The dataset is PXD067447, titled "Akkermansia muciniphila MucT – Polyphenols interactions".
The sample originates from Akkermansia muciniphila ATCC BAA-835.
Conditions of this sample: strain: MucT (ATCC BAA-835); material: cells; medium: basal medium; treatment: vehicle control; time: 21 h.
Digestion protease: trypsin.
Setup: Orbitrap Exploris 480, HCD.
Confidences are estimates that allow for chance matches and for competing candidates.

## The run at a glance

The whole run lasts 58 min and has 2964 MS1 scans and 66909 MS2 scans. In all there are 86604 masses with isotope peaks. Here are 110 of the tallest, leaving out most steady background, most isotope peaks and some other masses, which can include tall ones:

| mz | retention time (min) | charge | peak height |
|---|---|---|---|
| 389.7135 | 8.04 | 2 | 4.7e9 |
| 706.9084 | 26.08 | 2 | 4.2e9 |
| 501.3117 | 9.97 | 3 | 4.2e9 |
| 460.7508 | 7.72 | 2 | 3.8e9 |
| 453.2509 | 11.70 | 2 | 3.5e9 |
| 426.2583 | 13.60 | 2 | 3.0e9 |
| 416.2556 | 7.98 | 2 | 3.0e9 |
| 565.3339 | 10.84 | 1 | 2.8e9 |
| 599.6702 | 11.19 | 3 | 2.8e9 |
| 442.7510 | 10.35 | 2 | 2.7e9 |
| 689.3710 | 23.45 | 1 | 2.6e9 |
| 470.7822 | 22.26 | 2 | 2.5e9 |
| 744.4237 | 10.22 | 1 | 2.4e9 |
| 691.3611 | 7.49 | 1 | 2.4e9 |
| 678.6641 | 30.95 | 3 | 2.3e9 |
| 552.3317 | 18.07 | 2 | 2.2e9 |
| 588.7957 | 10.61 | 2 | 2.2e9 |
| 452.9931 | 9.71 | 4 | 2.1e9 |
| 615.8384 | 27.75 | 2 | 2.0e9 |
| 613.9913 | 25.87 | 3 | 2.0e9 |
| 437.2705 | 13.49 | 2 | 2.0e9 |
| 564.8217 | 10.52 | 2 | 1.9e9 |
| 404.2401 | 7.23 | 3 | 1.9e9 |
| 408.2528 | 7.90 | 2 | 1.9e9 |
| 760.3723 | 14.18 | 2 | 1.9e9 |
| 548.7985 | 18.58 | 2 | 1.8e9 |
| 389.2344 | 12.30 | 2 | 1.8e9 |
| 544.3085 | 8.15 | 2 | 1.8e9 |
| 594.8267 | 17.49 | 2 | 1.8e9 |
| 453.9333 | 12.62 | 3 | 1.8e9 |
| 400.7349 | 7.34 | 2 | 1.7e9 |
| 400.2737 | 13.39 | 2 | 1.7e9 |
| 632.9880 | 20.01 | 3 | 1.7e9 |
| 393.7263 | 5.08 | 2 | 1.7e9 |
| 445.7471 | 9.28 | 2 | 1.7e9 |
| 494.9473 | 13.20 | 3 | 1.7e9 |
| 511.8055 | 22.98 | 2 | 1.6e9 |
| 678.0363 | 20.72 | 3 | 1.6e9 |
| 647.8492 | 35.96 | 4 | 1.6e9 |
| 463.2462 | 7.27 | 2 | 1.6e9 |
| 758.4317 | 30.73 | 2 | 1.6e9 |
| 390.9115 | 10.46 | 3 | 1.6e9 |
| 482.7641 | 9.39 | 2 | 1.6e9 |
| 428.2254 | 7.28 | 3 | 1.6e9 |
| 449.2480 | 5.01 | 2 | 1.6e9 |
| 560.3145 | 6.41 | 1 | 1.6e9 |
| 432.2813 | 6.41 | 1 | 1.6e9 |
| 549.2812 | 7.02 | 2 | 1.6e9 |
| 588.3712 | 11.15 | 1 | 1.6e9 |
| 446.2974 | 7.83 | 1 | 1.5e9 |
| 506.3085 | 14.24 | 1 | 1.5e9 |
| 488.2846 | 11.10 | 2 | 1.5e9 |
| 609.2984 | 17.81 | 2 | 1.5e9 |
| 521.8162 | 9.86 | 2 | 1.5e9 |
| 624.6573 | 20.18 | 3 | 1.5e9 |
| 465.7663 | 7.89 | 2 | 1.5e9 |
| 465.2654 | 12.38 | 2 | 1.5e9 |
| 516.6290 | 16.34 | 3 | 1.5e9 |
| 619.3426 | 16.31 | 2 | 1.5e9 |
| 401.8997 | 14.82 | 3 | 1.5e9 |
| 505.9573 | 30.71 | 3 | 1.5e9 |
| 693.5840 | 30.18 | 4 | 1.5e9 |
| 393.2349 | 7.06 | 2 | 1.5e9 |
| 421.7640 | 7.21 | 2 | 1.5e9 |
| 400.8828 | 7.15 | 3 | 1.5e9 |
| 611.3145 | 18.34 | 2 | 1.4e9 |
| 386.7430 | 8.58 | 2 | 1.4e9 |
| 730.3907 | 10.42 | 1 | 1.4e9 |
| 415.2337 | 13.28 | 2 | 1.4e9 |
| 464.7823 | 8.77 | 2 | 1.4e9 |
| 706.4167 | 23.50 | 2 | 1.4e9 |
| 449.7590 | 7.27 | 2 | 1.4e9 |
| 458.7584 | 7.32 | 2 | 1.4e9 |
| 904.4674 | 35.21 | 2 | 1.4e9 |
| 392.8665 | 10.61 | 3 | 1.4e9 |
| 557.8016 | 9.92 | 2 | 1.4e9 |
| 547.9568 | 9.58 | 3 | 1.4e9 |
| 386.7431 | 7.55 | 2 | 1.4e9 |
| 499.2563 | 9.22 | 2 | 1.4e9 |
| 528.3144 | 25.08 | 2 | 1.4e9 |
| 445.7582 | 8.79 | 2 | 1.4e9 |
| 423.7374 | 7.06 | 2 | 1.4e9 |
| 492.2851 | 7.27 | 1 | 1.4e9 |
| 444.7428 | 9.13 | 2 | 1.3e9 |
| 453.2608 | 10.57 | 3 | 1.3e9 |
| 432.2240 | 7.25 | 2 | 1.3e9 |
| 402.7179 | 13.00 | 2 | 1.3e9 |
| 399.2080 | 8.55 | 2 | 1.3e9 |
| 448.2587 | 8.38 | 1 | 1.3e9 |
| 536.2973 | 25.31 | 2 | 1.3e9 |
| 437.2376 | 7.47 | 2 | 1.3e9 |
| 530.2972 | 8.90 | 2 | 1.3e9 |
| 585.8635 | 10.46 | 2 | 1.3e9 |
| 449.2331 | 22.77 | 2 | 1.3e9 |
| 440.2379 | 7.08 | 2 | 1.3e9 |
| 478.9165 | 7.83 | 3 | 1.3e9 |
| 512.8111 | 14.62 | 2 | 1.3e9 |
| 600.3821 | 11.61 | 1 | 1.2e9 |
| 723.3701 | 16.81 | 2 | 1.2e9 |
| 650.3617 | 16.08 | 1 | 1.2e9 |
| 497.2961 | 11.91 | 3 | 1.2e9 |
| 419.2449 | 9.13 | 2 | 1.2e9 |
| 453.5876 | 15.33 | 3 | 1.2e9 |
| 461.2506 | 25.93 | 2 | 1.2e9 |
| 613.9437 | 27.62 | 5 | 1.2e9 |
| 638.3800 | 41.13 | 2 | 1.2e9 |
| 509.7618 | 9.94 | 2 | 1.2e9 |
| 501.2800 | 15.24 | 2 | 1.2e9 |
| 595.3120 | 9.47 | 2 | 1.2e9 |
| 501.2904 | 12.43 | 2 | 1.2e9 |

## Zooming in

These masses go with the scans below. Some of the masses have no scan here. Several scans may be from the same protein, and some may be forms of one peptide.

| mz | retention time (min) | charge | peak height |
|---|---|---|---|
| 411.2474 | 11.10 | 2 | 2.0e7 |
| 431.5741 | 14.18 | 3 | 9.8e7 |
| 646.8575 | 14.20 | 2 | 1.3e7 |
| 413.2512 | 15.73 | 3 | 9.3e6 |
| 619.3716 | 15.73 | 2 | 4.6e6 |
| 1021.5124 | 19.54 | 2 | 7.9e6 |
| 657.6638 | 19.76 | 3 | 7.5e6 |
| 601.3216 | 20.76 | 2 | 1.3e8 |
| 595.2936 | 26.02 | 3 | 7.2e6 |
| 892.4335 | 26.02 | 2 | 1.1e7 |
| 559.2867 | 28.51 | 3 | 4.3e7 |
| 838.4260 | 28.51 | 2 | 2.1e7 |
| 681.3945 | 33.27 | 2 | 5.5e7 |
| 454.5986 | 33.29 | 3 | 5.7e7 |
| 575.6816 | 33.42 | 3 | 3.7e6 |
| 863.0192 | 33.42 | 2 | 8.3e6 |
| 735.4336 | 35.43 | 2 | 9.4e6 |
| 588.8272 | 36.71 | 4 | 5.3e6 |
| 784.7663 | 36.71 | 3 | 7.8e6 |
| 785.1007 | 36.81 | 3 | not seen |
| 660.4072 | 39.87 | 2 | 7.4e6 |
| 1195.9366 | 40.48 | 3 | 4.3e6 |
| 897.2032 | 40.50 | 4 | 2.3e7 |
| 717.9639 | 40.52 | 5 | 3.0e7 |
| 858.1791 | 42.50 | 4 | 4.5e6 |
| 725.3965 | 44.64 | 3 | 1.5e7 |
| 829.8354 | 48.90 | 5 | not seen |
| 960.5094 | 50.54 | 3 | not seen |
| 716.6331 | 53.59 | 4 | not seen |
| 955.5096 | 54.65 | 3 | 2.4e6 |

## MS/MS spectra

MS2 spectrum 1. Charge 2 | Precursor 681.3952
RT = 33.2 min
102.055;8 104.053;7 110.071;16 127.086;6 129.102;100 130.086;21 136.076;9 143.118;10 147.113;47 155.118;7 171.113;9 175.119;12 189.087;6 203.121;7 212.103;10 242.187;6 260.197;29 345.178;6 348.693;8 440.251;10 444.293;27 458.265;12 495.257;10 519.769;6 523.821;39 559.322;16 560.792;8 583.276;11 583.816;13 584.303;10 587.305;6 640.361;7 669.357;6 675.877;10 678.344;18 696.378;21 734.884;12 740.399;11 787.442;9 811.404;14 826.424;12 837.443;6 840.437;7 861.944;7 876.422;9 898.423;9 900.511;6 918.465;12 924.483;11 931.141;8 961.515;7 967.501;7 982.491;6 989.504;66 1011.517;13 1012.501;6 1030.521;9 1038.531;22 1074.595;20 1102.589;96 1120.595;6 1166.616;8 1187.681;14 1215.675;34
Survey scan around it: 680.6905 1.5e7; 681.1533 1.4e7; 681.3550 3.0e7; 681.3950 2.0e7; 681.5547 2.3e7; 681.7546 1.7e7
Peak assignments: 147.11: y1 +K, 260.20: y2 +I, 523.82: y9++, 918.47: b8, 989.50: b9 +A, 495.26: b9++, 1102.59: b10 +L, 1215.68: b11 +I, 129.10: y1-H2O, 130.09: y1-NH3, 242.19: y2-H2O, 961.52: a9, 1074.60: a10, 1187.68: a11, 102.06: Imm-E
Ranking:
1. ISDFREVAALIK, probability 90%
Source protein: 3-isopropylmalate dehydratase large subunit (leuC, B2UPW8)
Looks chimeric with: DTKLGPEEITRDIPNAGDEALKNLDHDGVIR, charge 5, m/z 681.15; its peaks: 175.12: y1, 345.18: b3, 444.29: y4, 559.32: y5, 696.38: y6, 811.40: y7, 924.48: y8, 1038.53: y9

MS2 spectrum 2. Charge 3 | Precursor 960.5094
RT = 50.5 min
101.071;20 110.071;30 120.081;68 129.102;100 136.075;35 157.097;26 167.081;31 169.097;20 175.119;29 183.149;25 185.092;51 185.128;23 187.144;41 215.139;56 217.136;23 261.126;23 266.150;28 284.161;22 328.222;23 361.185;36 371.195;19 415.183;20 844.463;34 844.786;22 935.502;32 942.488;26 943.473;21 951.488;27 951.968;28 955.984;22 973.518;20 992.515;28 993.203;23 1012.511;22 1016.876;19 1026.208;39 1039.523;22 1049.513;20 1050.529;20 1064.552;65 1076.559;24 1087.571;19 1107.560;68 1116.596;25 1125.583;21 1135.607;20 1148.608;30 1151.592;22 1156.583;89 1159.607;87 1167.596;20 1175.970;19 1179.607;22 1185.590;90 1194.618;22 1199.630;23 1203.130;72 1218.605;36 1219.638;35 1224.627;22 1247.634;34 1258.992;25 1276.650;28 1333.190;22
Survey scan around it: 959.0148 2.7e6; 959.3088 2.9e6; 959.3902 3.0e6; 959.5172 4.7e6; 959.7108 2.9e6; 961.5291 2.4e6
Peak assignments: 935.50: y8, 1050.53: y9 +D, 1159.61: y23++, 1203.13: y24++ +S, 1276.65: y25++ +M[Oxidation], 1333.19: y26++ +L, 215.14: b2 +TL, 328.22: b3 +L, 1218.61: y11-H2O, 1194.62: y24-NH3++, 942.49: b9-H2O, 187.14: a2, 120.08: Imm-F
Ranking:
1. TLLM[Oxidation]SPAMVAAAALTGKVSDAREVFSLN, probability 60%
Source protein: 3-isopropylmalate dehydratase large subunit (leuC, B2UPW8), if the peptide is right

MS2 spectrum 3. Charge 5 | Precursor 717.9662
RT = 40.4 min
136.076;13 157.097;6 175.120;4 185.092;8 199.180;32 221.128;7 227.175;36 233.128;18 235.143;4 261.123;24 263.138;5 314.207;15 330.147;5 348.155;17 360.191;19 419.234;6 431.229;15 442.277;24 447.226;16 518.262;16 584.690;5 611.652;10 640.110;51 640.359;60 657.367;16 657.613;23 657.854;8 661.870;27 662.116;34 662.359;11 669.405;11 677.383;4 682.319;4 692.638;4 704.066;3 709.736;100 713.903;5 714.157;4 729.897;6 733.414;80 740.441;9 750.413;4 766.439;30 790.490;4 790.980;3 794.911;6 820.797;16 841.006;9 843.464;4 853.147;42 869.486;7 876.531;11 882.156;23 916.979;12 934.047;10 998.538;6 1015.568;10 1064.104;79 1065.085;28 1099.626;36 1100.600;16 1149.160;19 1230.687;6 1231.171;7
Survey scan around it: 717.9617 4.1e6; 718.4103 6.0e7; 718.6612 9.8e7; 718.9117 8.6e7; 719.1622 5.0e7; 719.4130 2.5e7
Peak assignments: 175.12: y1 +R, 1230.69: y10, 794.91: y14++, 916.98: y16++ +PF, 611.65: y16+++, 998.54: b9, 657.37: y11-H2O++, 657.85: y11-NH3++, 221.13: a2
Ranking:
1. TFATVDHIIPTDNQAEPFADATADAMIRELRR, probability 60%
Source protein: 3-isopropylmalate dehydratase large subunit (leuC, B2UPW8), if the peptide is right
Looks chimeric with: LLSPYVAPYDATSIRLLKEAGGIPLGR, charge 4, m/z 718.41; its peaks: 227.18: b2, 314.21: b3, 442.28: y4, 669.41: y7, 740.44: y8, 869.49: y9

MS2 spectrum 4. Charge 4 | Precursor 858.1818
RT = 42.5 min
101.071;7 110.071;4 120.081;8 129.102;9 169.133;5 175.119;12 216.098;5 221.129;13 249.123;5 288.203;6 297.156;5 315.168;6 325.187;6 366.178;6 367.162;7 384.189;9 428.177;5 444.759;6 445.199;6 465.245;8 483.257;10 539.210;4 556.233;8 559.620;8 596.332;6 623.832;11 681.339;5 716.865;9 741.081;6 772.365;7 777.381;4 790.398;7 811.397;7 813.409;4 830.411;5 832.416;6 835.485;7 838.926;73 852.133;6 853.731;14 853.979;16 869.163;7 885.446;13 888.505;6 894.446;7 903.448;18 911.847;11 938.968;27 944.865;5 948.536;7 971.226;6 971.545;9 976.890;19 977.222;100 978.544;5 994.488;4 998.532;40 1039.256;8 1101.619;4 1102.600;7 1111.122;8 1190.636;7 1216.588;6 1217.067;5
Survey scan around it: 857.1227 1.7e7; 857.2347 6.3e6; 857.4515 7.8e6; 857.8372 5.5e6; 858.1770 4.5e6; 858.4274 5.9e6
Peak assignments: 175.12: y1 +R, 288.20: y2 +L, 888.51: y7, 444.76: y7++, 623.83: y11++, 681.34: y12++ +D, 716.87: y13++ +A, 790.40: y14++ +F, 838.93: y15++ +P, 559.62: y15+++, 903.45: y16++ +E, 938.97: y17++ +A, 1216.59: y22++, 811.40: y22+++, 249.12: b2 +TF, 772.37: b7, 885.45: b8 +I, 998.53: b9 +I, 777.38: b14++, 830.41: y15-NH3++, 894.45: y16-H2O++, 994.49: y18-NH3++, 221.13: a2, 366.18: internal DHI, 428.18: internal PTDN, 465.25: internal VDHI, 556.23: internal PTDNQ, 101.07: Imm-Q, 110.07: Imm-H, 120.08: Imm-F
Ranking:
1. TFATVDHIIPTDNQAEPFADATADAMIRELR, probability 90%
Source protein: 3-isopropylmalate dehydratase large subunit (leuC, B2UPW8)

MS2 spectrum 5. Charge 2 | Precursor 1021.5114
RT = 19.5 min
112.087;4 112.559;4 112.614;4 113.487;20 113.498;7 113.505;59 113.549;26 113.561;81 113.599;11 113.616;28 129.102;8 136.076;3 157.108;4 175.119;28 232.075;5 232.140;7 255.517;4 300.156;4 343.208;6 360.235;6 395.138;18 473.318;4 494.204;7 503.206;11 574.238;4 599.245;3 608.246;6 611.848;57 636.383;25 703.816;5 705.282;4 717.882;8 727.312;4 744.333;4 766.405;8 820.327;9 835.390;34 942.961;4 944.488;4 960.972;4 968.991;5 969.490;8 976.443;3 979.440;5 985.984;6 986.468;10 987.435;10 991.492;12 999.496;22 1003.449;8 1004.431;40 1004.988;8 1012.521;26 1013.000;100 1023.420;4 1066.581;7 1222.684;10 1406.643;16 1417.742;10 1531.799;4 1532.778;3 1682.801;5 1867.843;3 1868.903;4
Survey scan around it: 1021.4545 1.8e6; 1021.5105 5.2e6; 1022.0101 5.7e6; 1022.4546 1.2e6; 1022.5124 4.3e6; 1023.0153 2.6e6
Peak assignments: 175.12: y1 +R, 232.14: y2 +G, 360.24: y3 +K, 473.32: y4 +I, 636.38: y5 +Y, 1066.58: y9, 1222.68: y10 +R, 611.85: y10++, 717.88: y12++ +PD, 232.08: b2 +C[Propionamide]G, 395.14: b3 +Y, 494.20: b4 +V, 608.25: b5 +N, 820.33: b7 +PD, 976.44: b8 +R, 1406.64: b12, 703.82: b12++, 1682.80: b14 +YI, 157.11: y1-H2O, 343.21: y3-NH3, 1417.74: y12-NH3, 1531.80: y13-NH3, 766.41: y13-NH3++, 1013.00: prec-NH3++, 112.09: Imm-R-NH3, 136.08: Imm-Y
Ranking:
1. C[Propionamide]GYVNPDRTTVEYIKGR, probability 75%
Source protein: 3-isopropylmalate dehydratase large subunit (leuC, B2UPW8), if the peptide is right

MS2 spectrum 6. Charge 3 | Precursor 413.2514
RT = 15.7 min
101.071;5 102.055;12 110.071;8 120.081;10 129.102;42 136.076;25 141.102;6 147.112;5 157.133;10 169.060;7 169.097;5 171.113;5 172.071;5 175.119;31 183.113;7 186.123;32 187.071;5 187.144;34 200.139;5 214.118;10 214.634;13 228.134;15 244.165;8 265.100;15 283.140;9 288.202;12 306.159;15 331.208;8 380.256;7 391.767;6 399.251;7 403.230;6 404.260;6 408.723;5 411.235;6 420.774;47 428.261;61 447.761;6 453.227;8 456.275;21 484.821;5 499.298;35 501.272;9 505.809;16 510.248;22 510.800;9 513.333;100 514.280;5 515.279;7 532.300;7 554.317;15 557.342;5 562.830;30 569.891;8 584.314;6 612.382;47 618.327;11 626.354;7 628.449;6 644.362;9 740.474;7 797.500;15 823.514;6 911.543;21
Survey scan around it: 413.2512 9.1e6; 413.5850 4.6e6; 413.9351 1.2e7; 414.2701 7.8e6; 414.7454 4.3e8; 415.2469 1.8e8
Peak assignments: 175.12: y1 +R, 331.21: y3 +GV, 428.26: y4 +P, 214.63: y4++, 499.30: y5 +A, 612.38: y6 +L, 740.47: y7 +K, 797.50: y8 +G, 399.25: y8++, 911.54: y9 +N, 456.28: y9++, 505.81: y10++ +V, 562.83: y11++ +N, 228.13: b2 +IN, 411.24: y4-NH3, 447.76: y9-NH3++, 554.32: y11-NH3++, 200.14: a2
Ranking:
1. INVNGKLAPGVR, probability 99%
Source protein: 3-isopropylmalate dehydratase large subunit (leuC, B2UPW8)

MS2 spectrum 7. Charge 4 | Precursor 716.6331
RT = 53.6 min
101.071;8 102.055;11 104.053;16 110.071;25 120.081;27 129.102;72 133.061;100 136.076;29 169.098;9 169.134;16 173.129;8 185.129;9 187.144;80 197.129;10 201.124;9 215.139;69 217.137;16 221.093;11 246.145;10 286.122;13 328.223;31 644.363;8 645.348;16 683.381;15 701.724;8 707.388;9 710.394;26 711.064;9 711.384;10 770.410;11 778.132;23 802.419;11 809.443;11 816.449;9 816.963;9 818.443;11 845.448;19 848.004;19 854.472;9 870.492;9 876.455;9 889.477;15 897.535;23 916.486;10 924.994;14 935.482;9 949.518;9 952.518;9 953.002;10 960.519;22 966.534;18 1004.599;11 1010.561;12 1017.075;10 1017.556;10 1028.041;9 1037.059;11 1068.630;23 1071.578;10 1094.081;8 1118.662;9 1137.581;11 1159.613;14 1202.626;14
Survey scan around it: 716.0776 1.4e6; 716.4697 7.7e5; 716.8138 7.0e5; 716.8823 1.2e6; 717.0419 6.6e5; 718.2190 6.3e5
Peak assignments: 133.06: y1 +N, 246.15: y2 +L, 818.44: y15++, 889.48: y17++ +AA, 924.99: y18++ +A, 960.52: y19++ +A, 1159.61: y23++, 802.42: y24+++ +S, 215.14: b2 +TL, 328.22: b3 +L, 845.45: y16-NH3++, 916.49: y18-NH3++, 197.13: b2-H2O, 187.14: a2, 169.10: internal PA, 173.13: internal SL-CO, 185.13: internal AL, 201.12: internal SL, 102.06: Imm-E, 104.05: Imm-M, 120.08: Imm-F
Ranking:
1. TLLMSPAMVAAAALTGKVSDAREVFSLN, probability 90%
Source protein: 3-isopropylmalate dehydratase large subunit (leuC, B2UPW8)

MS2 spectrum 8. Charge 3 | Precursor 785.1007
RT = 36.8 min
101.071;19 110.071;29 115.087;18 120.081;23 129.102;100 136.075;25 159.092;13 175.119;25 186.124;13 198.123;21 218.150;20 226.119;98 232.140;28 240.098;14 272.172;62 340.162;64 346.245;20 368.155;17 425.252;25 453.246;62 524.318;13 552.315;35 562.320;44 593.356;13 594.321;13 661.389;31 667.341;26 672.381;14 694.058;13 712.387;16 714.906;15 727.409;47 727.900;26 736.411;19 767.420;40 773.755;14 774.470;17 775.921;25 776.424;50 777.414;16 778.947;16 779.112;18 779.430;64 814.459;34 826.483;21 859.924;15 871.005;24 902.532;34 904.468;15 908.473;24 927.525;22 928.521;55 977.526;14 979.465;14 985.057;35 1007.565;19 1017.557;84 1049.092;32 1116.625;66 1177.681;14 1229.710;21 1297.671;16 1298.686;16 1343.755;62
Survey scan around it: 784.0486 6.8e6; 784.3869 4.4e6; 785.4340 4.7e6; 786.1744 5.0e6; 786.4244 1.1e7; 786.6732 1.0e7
Peak assignments: 175.12: y1 +R, 232.14: y2 +G, 727.41: y7, 826.48: y8 +V, 927.53: y9 +T, 186.12: b2 +GK, 101.07: Imm-Q, 110.07: Imm-H, 120.08: Imm-F, 159.09: Imm-W, 928.52: y9 isotope
Ranking:
1. GKTLFQKIWDAHTVGILPDGR with an M+1 precursor, probability 75%
2. GKTLFQ[Deamidated]KIWDAHTVGILPDGR, probability 10%
A deamidated peptide is hard to tell from a heavier isotope of the unmodified one.
Source protein: 3-isopropylmalate dehydratase large subunit (leuC, B2UPW8)

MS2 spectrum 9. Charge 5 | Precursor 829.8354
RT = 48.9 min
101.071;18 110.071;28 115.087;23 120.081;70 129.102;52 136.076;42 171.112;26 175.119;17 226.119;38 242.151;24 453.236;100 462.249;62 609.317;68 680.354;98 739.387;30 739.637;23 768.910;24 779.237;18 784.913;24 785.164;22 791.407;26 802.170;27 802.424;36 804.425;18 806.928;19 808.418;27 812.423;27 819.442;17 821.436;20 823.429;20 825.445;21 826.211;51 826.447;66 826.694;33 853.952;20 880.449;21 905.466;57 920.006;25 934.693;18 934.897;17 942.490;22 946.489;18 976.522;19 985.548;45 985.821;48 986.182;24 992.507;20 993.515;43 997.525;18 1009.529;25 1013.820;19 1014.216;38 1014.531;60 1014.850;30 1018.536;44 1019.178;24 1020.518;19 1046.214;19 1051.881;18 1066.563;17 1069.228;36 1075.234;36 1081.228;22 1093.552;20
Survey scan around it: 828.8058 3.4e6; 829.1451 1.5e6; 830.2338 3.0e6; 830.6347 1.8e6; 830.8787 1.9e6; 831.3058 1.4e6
Peak assignments: 175.12: y1 +R, 462.25: y4 +GMV, 609.32: y5 +F, 680.35: y6 +A, 808.42: y7 +Q, 905.47: y8 +P, 453.24: y8++, 992.51: y9 +S, 1093.55: y10 +T, 997.53: y18++, 993.52: b9, 1051.88: b28+++, 101.07: Imm-Q, 110.07: Imm-H, 120.08: Imm-F
Ranking:
1. IWDAHTVGILPDGRTQMFIATHLLHEVTSPQAFGMVR, probability 90%
Source protein: 3-isopropylmalate dehydratase large subunit (leuC, B2UPW8)

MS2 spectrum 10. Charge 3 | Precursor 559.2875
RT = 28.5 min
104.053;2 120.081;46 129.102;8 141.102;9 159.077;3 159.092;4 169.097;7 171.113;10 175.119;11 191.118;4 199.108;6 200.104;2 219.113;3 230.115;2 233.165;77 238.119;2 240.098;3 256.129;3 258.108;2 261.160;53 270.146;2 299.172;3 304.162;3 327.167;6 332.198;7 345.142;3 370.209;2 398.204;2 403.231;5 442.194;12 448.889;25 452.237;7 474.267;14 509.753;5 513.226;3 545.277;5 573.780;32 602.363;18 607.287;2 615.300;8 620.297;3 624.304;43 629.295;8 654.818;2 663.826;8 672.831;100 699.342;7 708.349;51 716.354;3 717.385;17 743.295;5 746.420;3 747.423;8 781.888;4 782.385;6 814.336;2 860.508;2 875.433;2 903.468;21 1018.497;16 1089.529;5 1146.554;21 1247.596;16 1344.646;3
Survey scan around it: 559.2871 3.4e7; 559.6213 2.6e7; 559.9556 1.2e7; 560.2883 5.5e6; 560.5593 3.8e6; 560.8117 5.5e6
Peak assignments: 175.12: y1 +R, 304.16: y2 +E, 403.23: y3 +V, 474.27: y4 +A, 602.36: y5 +K, 717.39: y6 +D, 903.47: y7 +W, 452.24: y7++, 1018.50: y8 +D, 509.75: y8++, 1089.53: y9 +A, 1146.55: y10 +G, 573.78: y10++, 1247.60: y11 +T, 624.30: y11++, 1344.65: y12 +P, 672.83: y12++, 448.89: y12+++, 708.35: y13++ +A, 781.89: y14++ +F, 261.16: b2 +LF, 332.20: b3 +A, 615.30: y11-H2O++, 663.83: y12-H2O++, 699.34: y13-H2O++, 233.17: a2, 141.10: internal AP-CO, 159.08: internal TG, 169.10: internal AP, 171.11: internal AV, 191.12: internal FA-CO, 199.11: internal PT, 219.11: internal FA, 230.12: internal TGA, 238.12: internal PTG-H2O, 256.13: internal PTG, 270.15: internal APT, 327.17: internal APTG, 345.14: internal TGAD, 442.19: internal PTGAD, 120.08: Imm-F, 159.09: Imm-W, 782.39: y14++ isotope
Ranking:
1. LFAPTGADWDKAVER, probability 99%
Source protein: 3-isopropylmalate dehydratase large subunit (leuC, B2UPW8)

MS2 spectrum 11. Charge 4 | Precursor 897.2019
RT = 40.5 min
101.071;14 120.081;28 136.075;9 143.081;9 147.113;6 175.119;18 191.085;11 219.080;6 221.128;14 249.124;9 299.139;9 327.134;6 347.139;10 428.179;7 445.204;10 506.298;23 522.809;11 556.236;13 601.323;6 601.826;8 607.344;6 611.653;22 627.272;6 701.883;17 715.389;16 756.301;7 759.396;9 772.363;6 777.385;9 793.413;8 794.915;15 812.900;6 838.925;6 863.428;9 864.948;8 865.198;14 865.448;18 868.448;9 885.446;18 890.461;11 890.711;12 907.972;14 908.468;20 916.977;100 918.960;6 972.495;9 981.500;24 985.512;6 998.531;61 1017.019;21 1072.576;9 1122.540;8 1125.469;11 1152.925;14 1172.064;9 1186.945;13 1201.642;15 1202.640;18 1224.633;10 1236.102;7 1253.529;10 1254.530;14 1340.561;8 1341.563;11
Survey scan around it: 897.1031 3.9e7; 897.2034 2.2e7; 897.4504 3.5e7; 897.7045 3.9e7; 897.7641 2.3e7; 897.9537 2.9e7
Relative to scan 4, this peptide measures about 156.08 Da heavier. The peaks in common include scan 4's b2, b7, b8, b9, b14++ and y1. Moved by the same mass, divided by the ion's charge: scan 4's y7++ to 522.81 (y8++ here), y11++ to 701.88 (y12++ here), y12++ to 759.40 (y13++ here), y13++ to 794.92 (y14++ here), y14++ to 868.45 (y15++ here).
Peak assignments: 175.12: y1 +R, 522.81: y8++, 701.88: y12++, 759.40: y13++ +D, 794.92: y14++ +A, 868.45: y15++ +F, 916.98: y16++ +P, 611.65: y16+++, 981.50: y17++ +E, 1017.02: y18++ +A, 863.43: y23+++, 249.12: b2 +TF, 772.36: b7, 885.45: b8 +I, 998.53: b9 +I, 777.39: b14++, 812.90: b15++ +A, 907.97: y16-H2O++, 908.47: y16-NH3++, 972.50: y17-H2O++, 221.13: a2, 428.18: internal PTDN, 556.24: internal PTDNQ, 627.27: internal PTDNQA, 101.07: Imm-Q, 120.08: Imm-F
Ranking:
1. TFATVDHIIPTDNQAEPFADATADAMIRELRR, probability 90%
Source protein: 3-isopropylmalate dehydratase large subunit (leuC, B2UPW8)

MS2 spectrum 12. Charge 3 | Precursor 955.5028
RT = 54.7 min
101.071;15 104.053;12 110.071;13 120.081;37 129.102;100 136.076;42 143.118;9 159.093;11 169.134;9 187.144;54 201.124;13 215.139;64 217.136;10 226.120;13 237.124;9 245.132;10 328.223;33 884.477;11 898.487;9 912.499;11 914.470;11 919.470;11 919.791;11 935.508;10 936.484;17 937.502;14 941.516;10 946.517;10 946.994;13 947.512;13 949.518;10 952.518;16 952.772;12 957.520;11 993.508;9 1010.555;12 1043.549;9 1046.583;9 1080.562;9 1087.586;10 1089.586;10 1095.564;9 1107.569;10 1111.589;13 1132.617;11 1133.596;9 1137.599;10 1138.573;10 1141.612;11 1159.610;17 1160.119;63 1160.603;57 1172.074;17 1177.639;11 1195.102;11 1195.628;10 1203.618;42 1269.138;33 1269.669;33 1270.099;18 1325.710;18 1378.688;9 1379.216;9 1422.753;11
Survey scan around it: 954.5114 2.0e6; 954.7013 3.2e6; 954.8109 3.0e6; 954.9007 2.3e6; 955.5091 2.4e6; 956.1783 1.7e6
Peak assignments: 936.48: y8, 1010.56: y20++, 1111.59: y22++ +AM, 1160.12: y23++ +P, 1203.62: y24++ +S, 1269.14: y25++ +M, 215.14: b2 +TL, 328.22: b3 +L, 919.47: y8-NH3, 1195.10: y24-NH3++, 898.49: b19-H2O++, 187.14: a2, 104.05: Imm-M, 120.08: Imm-F
Ranking:
1. TLLMSPAMVAAAALTGKVSDAREVFSLN[Deamidated], probability 45%
Source protein: 3-isopropylmalate dehydratase large subunit (leuC, B2UPW8), if the peptide is right

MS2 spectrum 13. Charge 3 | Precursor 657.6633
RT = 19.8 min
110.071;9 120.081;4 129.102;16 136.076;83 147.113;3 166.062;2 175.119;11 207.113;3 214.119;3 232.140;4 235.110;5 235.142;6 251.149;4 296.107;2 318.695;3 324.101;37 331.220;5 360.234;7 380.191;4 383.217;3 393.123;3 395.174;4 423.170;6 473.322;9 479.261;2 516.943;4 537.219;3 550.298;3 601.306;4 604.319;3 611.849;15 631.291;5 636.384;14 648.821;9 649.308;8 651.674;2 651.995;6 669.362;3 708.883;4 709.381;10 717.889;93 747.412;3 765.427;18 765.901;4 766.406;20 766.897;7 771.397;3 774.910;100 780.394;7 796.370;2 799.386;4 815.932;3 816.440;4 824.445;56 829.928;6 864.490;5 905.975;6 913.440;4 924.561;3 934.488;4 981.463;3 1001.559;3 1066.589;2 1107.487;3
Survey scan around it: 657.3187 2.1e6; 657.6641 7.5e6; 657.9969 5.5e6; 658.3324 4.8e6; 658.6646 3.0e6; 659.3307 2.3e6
Peak assignments: 175.12: y1 +R, 232.14: y2 +G, 360.23: y3 +K, 473.32: y4 +I, 636.38: y5 +Y, 318.70: y5++, 765.43: y6 +E, 383.22: y6++, 864.49: y7 +V, 1066.59: y9 +TT, 611.85: y10++ +R, 669.36: y11++ +D, 717.89: y12++ +P, 774.91: y13++ +N, 824.45: y14++ +V, 905.98: y15++ +Y, 604.32: y15+++, 934.49: y16++ +G, 324.10: b3 +CGY, 423.17: b4 +V, 1107.49: b10, 747.41: y6-H2O, 708.88: y12-H2O++, 709.38: y12-NH3++, 765.90: y13-H2O++, 815.93: y14-NH3++, 296.11: a3, 395.17: a4, 214.12: internal VN, 136.08: Imm-Y, 816.44: y14-NH3++ isotope
Ranking:
1. CGYVNPDRTTVEYIKGR, probability 99%
Source protein: 3-isopropylmalate dehydratase large subunit (leuC, B2UPW8)

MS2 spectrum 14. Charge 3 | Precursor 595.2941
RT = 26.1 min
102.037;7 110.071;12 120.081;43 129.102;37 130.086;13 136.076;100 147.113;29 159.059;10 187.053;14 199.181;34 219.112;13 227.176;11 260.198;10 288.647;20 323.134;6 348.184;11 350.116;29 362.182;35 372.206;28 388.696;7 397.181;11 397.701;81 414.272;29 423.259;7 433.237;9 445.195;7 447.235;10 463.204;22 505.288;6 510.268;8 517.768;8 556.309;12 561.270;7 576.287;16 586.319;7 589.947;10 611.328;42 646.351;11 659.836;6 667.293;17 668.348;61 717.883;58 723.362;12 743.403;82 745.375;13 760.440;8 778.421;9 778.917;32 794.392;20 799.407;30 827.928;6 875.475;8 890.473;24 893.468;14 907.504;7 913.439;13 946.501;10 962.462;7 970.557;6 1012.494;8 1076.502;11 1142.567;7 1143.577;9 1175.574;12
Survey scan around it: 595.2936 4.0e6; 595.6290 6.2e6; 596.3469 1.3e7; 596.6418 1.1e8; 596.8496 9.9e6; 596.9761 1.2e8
Peak assignments: 147.11: y1 +K, 260.20: y2 +I, 423.26: y3 +Y, 505.29: y8++, 611.33: y10++ +PD, 668.35: y11++ +N, 717.88: y12++ +V, 799.41: y13++ +Y, 827.93: y14++ +G, 187.05: b2 +[Delta:H(2)C(2)]-CG, 350.12: b3 +Y, 129.10: y1-H2O, 130.09: y1-NH3, 659.84: y11-NH3++, 102.04: a1, 159.06: a2, 136.08: Imm-Y
Ranking:
1. [Delta:H(2)C(2)]-CGYVNPDRTTVEYIK, probability 85%
Source protein: 3-isopropylmalate dehydratase large subunit (leuC, B2UPW8)

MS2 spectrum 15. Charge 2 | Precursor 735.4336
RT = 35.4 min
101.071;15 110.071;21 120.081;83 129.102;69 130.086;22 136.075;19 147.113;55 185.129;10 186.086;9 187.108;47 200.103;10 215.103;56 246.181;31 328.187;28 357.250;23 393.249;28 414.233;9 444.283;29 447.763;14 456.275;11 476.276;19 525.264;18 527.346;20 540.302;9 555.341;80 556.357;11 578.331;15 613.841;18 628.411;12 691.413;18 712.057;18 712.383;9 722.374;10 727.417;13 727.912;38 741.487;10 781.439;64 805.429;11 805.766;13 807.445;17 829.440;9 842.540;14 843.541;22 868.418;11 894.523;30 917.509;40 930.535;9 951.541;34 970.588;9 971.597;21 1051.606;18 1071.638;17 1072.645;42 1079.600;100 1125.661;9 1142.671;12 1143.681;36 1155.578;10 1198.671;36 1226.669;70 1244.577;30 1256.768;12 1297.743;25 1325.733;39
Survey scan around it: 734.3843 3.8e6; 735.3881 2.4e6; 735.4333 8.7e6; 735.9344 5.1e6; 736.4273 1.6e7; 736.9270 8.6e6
Peak assignments: 147.11: y1 +K, 357.25: y3 +PL, 444.28: y4 +S, 628.41: y6 +AL, 741.49: y7 +L, 842.54: y8 +T, 970.59: y9 +Q, 1071.64: y10 +T, 1142.67: y11 +A, 215.10: b2 +DV, 328.19: b3 +L, 129.10: y1-H2O, 130.09: y1-NH3, 1125.66: y11-NH3, 187.11: a2, 414.23: internal LATQ, 101.07: Imm-Q
Ranking:
1. DVLATQTLALSPLK, probability 99%
Source protein: 3-isopropylmalate dehydratase large subunit (leuC, B2UPW8)
Looks chimeric with: RIWVPELGQFVK, charge 2, m/z 736.43; its peaks: 246.18: y2, 393.25: y3, 456.28: b3, 555.34: b4, 578.33: y5, 691.41: y6, 781.44: b6, 894.52: b7, 917.51: y8, 951.54: b8, 1079.60: b9, 1226.67: b10, 1325.73: b11

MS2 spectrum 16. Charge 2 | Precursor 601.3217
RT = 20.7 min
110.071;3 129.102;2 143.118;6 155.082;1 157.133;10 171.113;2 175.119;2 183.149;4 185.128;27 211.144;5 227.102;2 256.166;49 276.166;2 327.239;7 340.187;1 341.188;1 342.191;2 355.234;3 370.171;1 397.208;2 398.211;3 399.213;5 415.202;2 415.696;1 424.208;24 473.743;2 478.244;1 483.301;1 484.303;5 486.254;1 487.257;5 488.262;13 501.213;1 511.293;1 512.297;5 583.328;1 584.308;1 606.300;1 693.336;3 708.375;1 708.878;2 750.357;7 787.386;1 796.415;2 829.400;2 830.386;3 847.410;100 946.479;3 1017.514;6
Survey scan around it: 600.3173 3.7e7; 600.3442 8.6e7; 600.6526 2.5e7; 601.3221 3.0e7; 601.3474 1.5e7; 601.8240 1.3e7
Peak assignments: 175.12: y1 +R, 478.24: y4 +MTA, 606.30: y5 +Q, 693.34: y6 +S, 750.36: y7 +G, 847.41: y8 +P, 424.21: y8++, 946.48: y9 +V, 473.74: y9++, 1017.51: y10 +A, 185.13: b2 +AL, 256.17: b3 +A, 355.23: b4 +V, 829.40: y8-H2O, 830.39: y8-NH3, 415.20: y8-H2O++, 415.70: y8-NH3++, 157.13: a2, 327.24: a4, 143.12: internal AV-CO, 155.08: internal PG, 171.11: internal AV, 370.17: internal PGSQ, 501.21: internal PGSQM
Ranking:
1. ALAVPGSQMTAR, probability 99%
Source protein: 3-isopropylmalate dehydratase large subunit (leuC, B2UPW8)

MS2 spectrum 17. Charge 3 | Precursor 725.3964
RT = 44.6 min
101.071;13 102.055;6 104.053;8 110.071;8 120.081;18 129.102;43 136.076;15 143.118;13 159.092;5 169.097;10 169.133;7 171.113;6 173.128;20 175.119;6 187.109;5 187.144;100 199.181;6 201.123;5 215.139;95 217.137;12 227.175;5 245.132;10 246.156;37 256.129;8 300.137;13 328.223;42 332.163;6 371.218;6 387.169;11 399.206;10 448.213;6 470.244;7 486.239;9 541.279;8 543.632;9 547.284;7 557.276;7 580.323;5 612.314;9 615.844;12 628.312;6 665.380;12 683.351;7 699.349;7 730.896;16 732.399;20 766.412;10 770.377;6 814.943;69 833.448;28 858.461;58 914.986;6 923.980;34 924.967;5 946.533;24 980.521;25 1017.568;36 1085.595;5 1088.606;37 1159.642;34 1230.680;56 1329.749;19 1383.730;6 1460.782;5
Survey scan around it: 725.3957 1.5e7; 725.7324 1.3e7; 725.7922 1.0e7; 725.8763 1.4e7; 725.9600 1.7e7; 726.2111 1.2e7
Relative to scan 7, the neutral mass is about 689.34 Da lighter. Shared peaks include that scan's b2 and b3. Moved by the same mass, divided by the ion's charge: scan 7's y18++ to 580.32 (y12++ here), y19++ to 615.84 (y13++ here), y23++ to 814.94 (y17++ here).
Peak assignments: 175.12: y1 +R, 246.16: y2 +A, 448.21: y4 +SD, 547.28: y5 +V, 732.40: y7 +GK, 833.45: y8 +T, 946.53: y9 +L, 1017.57: y10 +A, 1088.61: y11 +A, 1159.64: y12 +A, 580.32: y12++, 1230.68: y13 +A, 615.84: y13++, 1329.75: y14 +V, 665.38: y14++, 1460.78: y15 +M, 730.90: y15++, 766.41: y16++ +A, 814.94: y17++ +P, 858.46: y18++ +S, 923.98: y19++ +M, 980.52: y20++ +L, 215.14: b2 +TL, 328.22: b3 +L, 187.14: a2, 143.12: internal VA-CO, 169.10: internal PA, 171.11: internal VA, 187.11: internal VS, 199.18: internal LL-CO, 217.14: internal LM-CO, 227.18: internal LL, 245.13: internal LM, 256.13: internal SPA, 300.14: internal PAM, 332.16: internal LMS, 387.17: internal MSPA, 399.21: internal PAMV, 470.24: internal PAMVA, 541.28: internal PAMVAA, 104.05: Imm-M
Ranking:
1. TLLMSPAMVAAAALTGKVSDAR, probability 99%
Source protein: 3-isopropylmalate dehydratase large subunit (leuC, B2UPW8)

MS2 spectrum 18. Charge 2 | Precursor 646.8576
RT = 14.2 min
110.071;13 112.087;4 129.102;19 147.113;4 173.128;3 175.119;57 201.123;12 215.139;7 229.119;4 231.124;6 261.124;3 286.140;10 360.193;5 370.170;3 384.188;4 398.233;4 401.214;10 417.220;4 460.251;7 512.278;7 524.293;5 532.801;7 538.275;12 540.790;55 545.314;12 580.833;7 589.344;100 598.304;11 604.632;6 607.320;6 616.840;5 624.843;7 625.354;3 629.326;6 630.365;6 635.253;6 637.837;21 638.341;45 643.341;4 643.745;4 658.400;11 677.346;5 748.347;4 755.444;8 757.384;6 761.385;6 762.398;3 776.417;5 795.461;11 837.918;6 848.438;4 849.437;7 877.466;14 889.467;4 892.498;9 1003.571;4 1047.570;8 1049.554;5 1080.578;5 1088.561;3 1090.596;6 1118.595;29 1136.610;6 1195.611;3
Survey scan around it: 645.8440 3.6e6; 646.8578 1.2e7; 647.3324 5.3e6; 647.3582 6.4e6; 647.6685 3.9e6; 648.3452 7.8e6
Peak assignments: 175.12: y1 +R, 401.21: y3 +PE, 538.28: y4 +H, 532.80: y9++, 589.34: y10++ +L, 229.12: b2 +DL, 286.14: b3 +G, 755.44: b7, 892.50: b8 +H, 1118.60: b10 +PE, 384.19: y3-NH3, 677.35: y5-NH3, 776.42: y6-NH3, 877.47: y7-NH3, 1047.57: y9-NH3, 524.29: y9-NH3++, 580.83: y10-NH3++, 201.12: a2, 1090.60: a10, 638.34: prec-NH3++, 215.14: internal LT, 110.07: Imm-H, 112.09: Imm-R-NH3
Ranking:
1. DLGLTVRHPER, probability 99%
Source protein: 3-isopropylmalate dehydratase large subunit (leuC, B2UPW8)

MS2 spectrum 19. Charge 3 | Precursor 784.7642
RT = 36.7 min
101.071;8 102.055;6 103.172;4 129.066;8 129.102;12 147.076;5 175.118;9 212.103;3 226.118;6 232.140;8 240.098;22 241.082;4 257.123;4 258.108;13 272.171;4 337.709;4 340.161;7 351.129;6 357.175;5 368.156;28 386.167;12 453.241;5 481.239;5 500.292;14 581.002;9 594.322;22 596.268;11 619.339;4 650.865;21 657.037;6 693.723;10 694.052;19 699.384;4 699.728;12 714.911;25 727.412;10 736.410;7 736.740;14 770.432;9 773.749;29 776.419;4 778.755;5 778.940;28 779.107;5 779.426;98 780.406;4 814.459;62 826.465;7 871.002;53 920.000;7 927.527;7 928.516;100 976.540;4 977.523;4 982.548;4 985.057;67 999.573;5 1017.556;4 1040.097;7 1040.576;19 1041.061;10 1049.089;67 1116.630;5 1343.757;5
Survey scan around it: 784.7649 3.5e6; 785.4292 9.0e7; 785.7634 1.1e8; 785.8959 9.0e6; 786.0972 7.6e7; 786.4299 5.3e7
Peak assignments: 175.12: y1 +R, 232.14: y2 +G, 727.41: y7, 826.47: y8 +V, 927.53: y9 +T, 778.76: prec-H2O+++, 101.07: Imm-Q
Ranking:
1. GKTLFQKIWDAHTVGILPDGR, probability 90%
Source protein: 3-isopropylmalate dehydratase large subunit (leuC, B2UPW8)

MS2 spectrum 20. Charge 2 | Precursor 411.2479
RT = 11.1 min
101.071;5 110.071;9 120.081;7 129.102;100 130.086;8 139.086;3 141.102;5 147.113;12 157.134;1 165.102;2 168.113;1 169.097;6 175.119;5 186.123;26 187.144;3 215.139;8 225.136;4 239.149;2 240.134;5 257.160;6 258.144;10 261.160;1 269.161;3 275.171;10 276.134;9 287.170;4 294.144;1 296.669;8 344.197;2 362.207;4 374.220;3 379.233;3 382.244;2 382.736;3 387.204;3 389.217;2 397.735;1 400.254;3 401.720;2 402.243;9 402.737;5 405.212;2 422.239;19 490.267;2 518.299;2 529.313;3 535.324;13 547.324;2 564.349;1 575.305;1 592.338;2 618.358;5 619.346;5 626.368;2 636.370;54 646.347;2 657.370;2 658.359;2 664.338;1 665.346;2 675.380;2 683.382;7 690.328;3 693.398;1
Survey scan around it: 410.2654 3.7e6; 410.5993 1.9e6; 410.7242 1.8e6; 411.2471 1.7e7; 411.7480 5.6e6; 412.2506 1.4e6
Peak assignments: 147.11: y1 +K, 275.17: y2 +Q, 422.24: y3 +F, 535.32: y4 +L, 636.37: y5 +T, 382.74: y6++ +K, 186.12: b2 +GK, 287.17: b3 +T, 400.25: b4 +L, 547.32: b5 +F, 675.38: b6 +Q, 129.10: y1-H2O, 130.09: y1-NH3, 257.16: y2-H2O, 258.14: y2-NH3, 405.21: y3-NH3, 518.30: y4-NH3, 618.36: y5-H2O, 619.35: y5-NH3, 374.22: y6-NH3++, 168.11: b2-H2O, 169.10: b2-NH3, 269.16: b3-H2O, 382.24: b4-H2O, 529.31: b5-H2O, 657.37: b6-H2O, 658.36: b6-NH3, 402.24: prec-H2O++, 402.74: prec-NH3++, 187.14: internal TL-CO, 215.14: internal TL, 261.16: internal LF, 276.13: internal FQ, 344.20: internal TLF-H2O, 362.21: internal TLF, 389.22: internal LFQ, 490.27: internal TLFQ, 101.07: Imm-Q, 120.08: Imm-F
Ranking:
1. GKTLFQK, probability 99%
Source protein: 3-isopropylmalate dehydratase large subunit (leuC, B2UPW8)

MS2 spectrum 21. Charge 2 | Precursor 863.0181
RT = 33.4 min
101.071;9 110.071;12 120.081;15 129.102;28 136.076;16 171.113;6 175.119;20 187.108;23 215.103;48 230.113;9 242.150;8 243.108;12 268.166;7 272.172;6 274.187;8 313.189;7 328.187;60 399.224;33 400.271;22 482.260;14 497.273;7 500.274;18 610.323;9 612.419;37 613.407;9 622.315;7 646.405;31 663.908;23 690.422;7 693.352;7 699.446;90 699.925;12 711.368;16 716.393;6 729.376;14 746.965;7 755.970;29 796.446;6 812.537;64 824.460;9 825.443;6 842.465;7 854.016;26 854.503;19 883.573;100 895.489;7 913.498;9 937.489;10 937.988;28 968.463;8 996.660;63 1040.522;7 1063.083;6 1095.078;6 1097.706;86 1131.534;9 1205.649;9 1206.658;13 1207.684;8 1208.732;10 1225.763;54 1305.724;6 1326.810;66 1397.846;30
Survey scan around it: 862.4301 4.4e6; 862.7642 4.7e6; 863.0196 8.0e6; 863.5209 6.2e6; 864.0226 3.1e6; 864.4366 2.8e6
Relative to scan 15, the neutral mass is about 255.17 Da heavier. Shared peaks include that scan's b2 and b3. Shifted by that mass: scan 15's y3 to 612.42 (y5 here), y4 to 699.45 (y6 here), y6 to 883.57 (y8 here), y7 to 996.66 (y9 here), y8 to 1097.71 (y10 here).
Peak assignments: 175.12: y1 +R, 274.19: y2 +V, 612.42: y5 +PLK, 699.45: y6 +S, 812.54: y7 +L, 883.57: y8 +A, 996.66: y9 +L, 1097.71: y10 +T, 1225.76: y11 +Q, 1326.81: y12 +T, 663.91: y12++, 1397.85: y13 +A, 755.97: y14++ +L, 215.10: b2 +DV, 328.19: b3 +L, 399.22: b4 +A, 500.27: b5 +T, 729.38: b7 +QT, 842.47: b8 +L, 913.50: b9 +A, 1208.73: y11-NH3, 690.42: y13-H2O++, 746.97: y14-H2O++, 482.26: b5-H2O, 610.32: b6-H2O, 711.37: b7-H2O, 895.49: b9-H2O, 187.11: a2, 854.02: prec-H2O++, 854.50: prec-NH3++, 230.11: internal TQ, 101.07: Imm-Q
Ranking:
1. DVLATQTLALSPLKVR, probability 99%
Source protein: 3-isopropylmalate dehydratase large subunit (leuC, B2UPW8)
Looks chimeric with: VAAAVETSDKEAAAAAYNTFSSAVDK, charge 3, m/z 863.09; its peaks: 171.11: b2, 242.15: b3, 313.19: b4, 968.46: y9, 1131.53: y10

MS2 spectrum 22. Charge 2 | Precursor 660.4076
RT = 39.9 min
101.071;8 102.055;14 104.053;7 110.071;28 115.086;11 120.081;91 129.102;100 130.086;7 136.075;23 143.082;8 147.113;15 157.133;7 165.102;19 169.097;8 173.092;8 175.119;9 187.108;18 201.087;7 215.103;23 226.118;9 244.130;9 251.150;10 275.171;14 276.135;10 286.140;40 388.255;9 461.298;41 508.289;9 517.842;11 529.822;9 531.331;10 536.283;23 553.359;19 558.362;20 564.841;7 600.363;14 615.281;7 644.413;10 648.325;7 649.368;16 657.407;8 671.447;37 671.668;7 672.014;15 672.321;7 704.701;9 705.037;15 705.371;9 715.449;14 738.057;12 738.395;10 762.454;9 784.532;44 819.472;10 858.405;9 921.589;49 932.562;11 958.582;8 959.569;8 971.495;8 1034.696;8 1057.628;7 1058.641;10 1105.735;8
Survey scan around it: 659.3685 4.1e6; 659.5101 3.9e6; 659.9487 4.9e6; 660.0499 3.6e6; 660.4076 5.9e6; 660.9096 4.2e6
Peak assignments: 147.11: y1 +K, 275.17: y3 +GA, 388.26: y4 +L, 558.36: y6 +GL, 671.45: y7 +I, 784.53: y8 +I, 921.59: y9 +H, 461.30: y9++, 517.84: y10++ +L, 553.36: y11++ +A, 215.10: b2 +DV, 286.14: b3 +A, 536.28: b5 +LH, 649.37: b6 +I, 762.45: b7 +I, 819.47: b8 +G, 932.56: b9 +L, 129.10: y1-H2O, 130.09: y1-NH3, 187.11: a2, 508.29: a5, 251.15: internal LH, 110.07: Imm-H
Ranking:
1. DVALHIIGLLGAK, probability 99%
Source protein: 3-isopropylmalate dehydratase large subunit (leuC, B2UPW8)

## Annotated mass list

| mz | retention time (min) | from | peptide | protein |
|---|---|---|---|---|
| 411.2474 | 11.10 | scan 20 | GKTLFQK | leuC |
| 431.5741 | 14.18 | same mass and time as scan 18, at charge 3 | DLGLTVRHPER | leuC |
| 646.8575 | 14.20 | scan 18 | DLGLTVRHPER | leuC |
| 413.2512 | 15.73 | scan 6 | INVNGKLAPGVR | leuC |
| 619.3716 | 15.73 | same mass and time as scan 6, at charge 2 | INVNGKLAPGVR | leuC |
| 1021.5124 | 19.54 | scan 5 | C[Propionamide]GYVNPDRTTVEYIKGR (uncertain) | leuC, if the peptide is right |
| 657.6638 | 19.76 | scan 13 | CGYVNPDRTTVEYIKGR | leuC |
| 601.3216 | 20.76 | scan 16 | ALAVPGSQMTAR | leuC |
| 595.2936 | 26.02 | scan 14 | [Delta:H(2)C(2)]-CGYVNPDRTTVEYIK | leuC |
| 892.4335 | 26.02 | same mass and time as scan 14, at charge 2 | [Delta:H(2)C(2)]-CGYVNPDRTTVEYIK | leuC |
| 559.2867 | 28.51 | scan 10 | LFAPTGADWDKAVER | leuC |
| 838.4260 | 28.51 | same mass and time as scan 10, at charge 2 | LFAPTGADWDKAVER | leuC |
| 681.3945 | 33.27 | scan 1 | ISDFREVAALIK | leuC |
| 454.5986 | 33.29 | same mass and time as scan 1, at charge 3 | ISDFREVAALIK | leuC |
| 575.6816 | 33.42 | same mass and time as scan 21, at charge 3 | DVLATQTLALSPLKVR | leuC |
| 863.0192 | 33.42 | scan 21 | DVLATQTLALSPLKVR | leuC |
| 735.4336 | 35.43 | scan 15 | DVLATQTLALSPLK | leuC |
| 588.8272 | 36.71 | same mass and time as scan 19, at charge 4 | GKTLFQKIWDAHTVGILPDGR | leuC |
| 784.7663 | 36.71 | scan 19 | GKTLFQKIWDAHTVGILPDGR | leuC |
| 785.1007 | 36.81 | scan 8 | GKTLFQKIWDAHTVGILPDGR with an M+1 precursor (uncertain) | leuC |
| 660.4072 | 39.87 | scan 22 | DVALHIIGLLGAK | leuC |
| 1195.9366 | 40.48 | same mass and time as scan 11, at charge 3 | TFATVDHIIPTDNQAEPFADATADAMIRELRR | leuC |
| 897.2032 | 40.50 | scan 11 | TFATVDHIIPTDNQAEPFADATADAMIRELRR | leuC |
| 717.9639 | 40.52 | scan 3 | TFATVDHIIPTDNQAEPFADATADAMIRELRR (uncertain) | leuC, if the peptide is right |
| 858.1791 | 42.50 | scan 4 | TFATVDHIIPTDNQAEPFADATADAMIRELR | leuC |
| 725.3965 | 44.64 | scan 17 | TLLMSPAMVAAAALTGKVSDAR | leuC |
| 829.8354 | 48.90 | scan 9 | IWDAHTVGILPDGRTQMFIATHLLHEVTSPQAFGMVR | leuC |
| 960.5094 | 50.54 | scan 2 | TLLM[Oxidation]SPAMVAAAALTGKVSDAREVFSLN (uncertain) | leuC, if the peptide is right |
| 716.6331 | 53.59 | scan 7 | TLLMSPAMVAAAALTGKVSDAREVFSLN | leuC |
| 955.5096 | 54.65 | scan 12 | TLLMSPAMVAAAALTGKVSDAREVFSLN[Deamidated] (only a guess) | leuC, if the peptide is right |

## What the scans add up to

- Scans 1, 4, 6, 7, 8, 9, 10, 11, 13, 14, 15, 16, 17, 18, 19, 20, 21 and 22: 17 peptides of 3-isopropylmalate dehydratase large subunit (leuC, B2UPW8). These scans cover residues 2-88, 151-166, 168-179, 182-194, 230-261, 352-363, 373-384 and 443-470 of its 470 residues. Scans 2, 3, 5 and 12 may belong here too.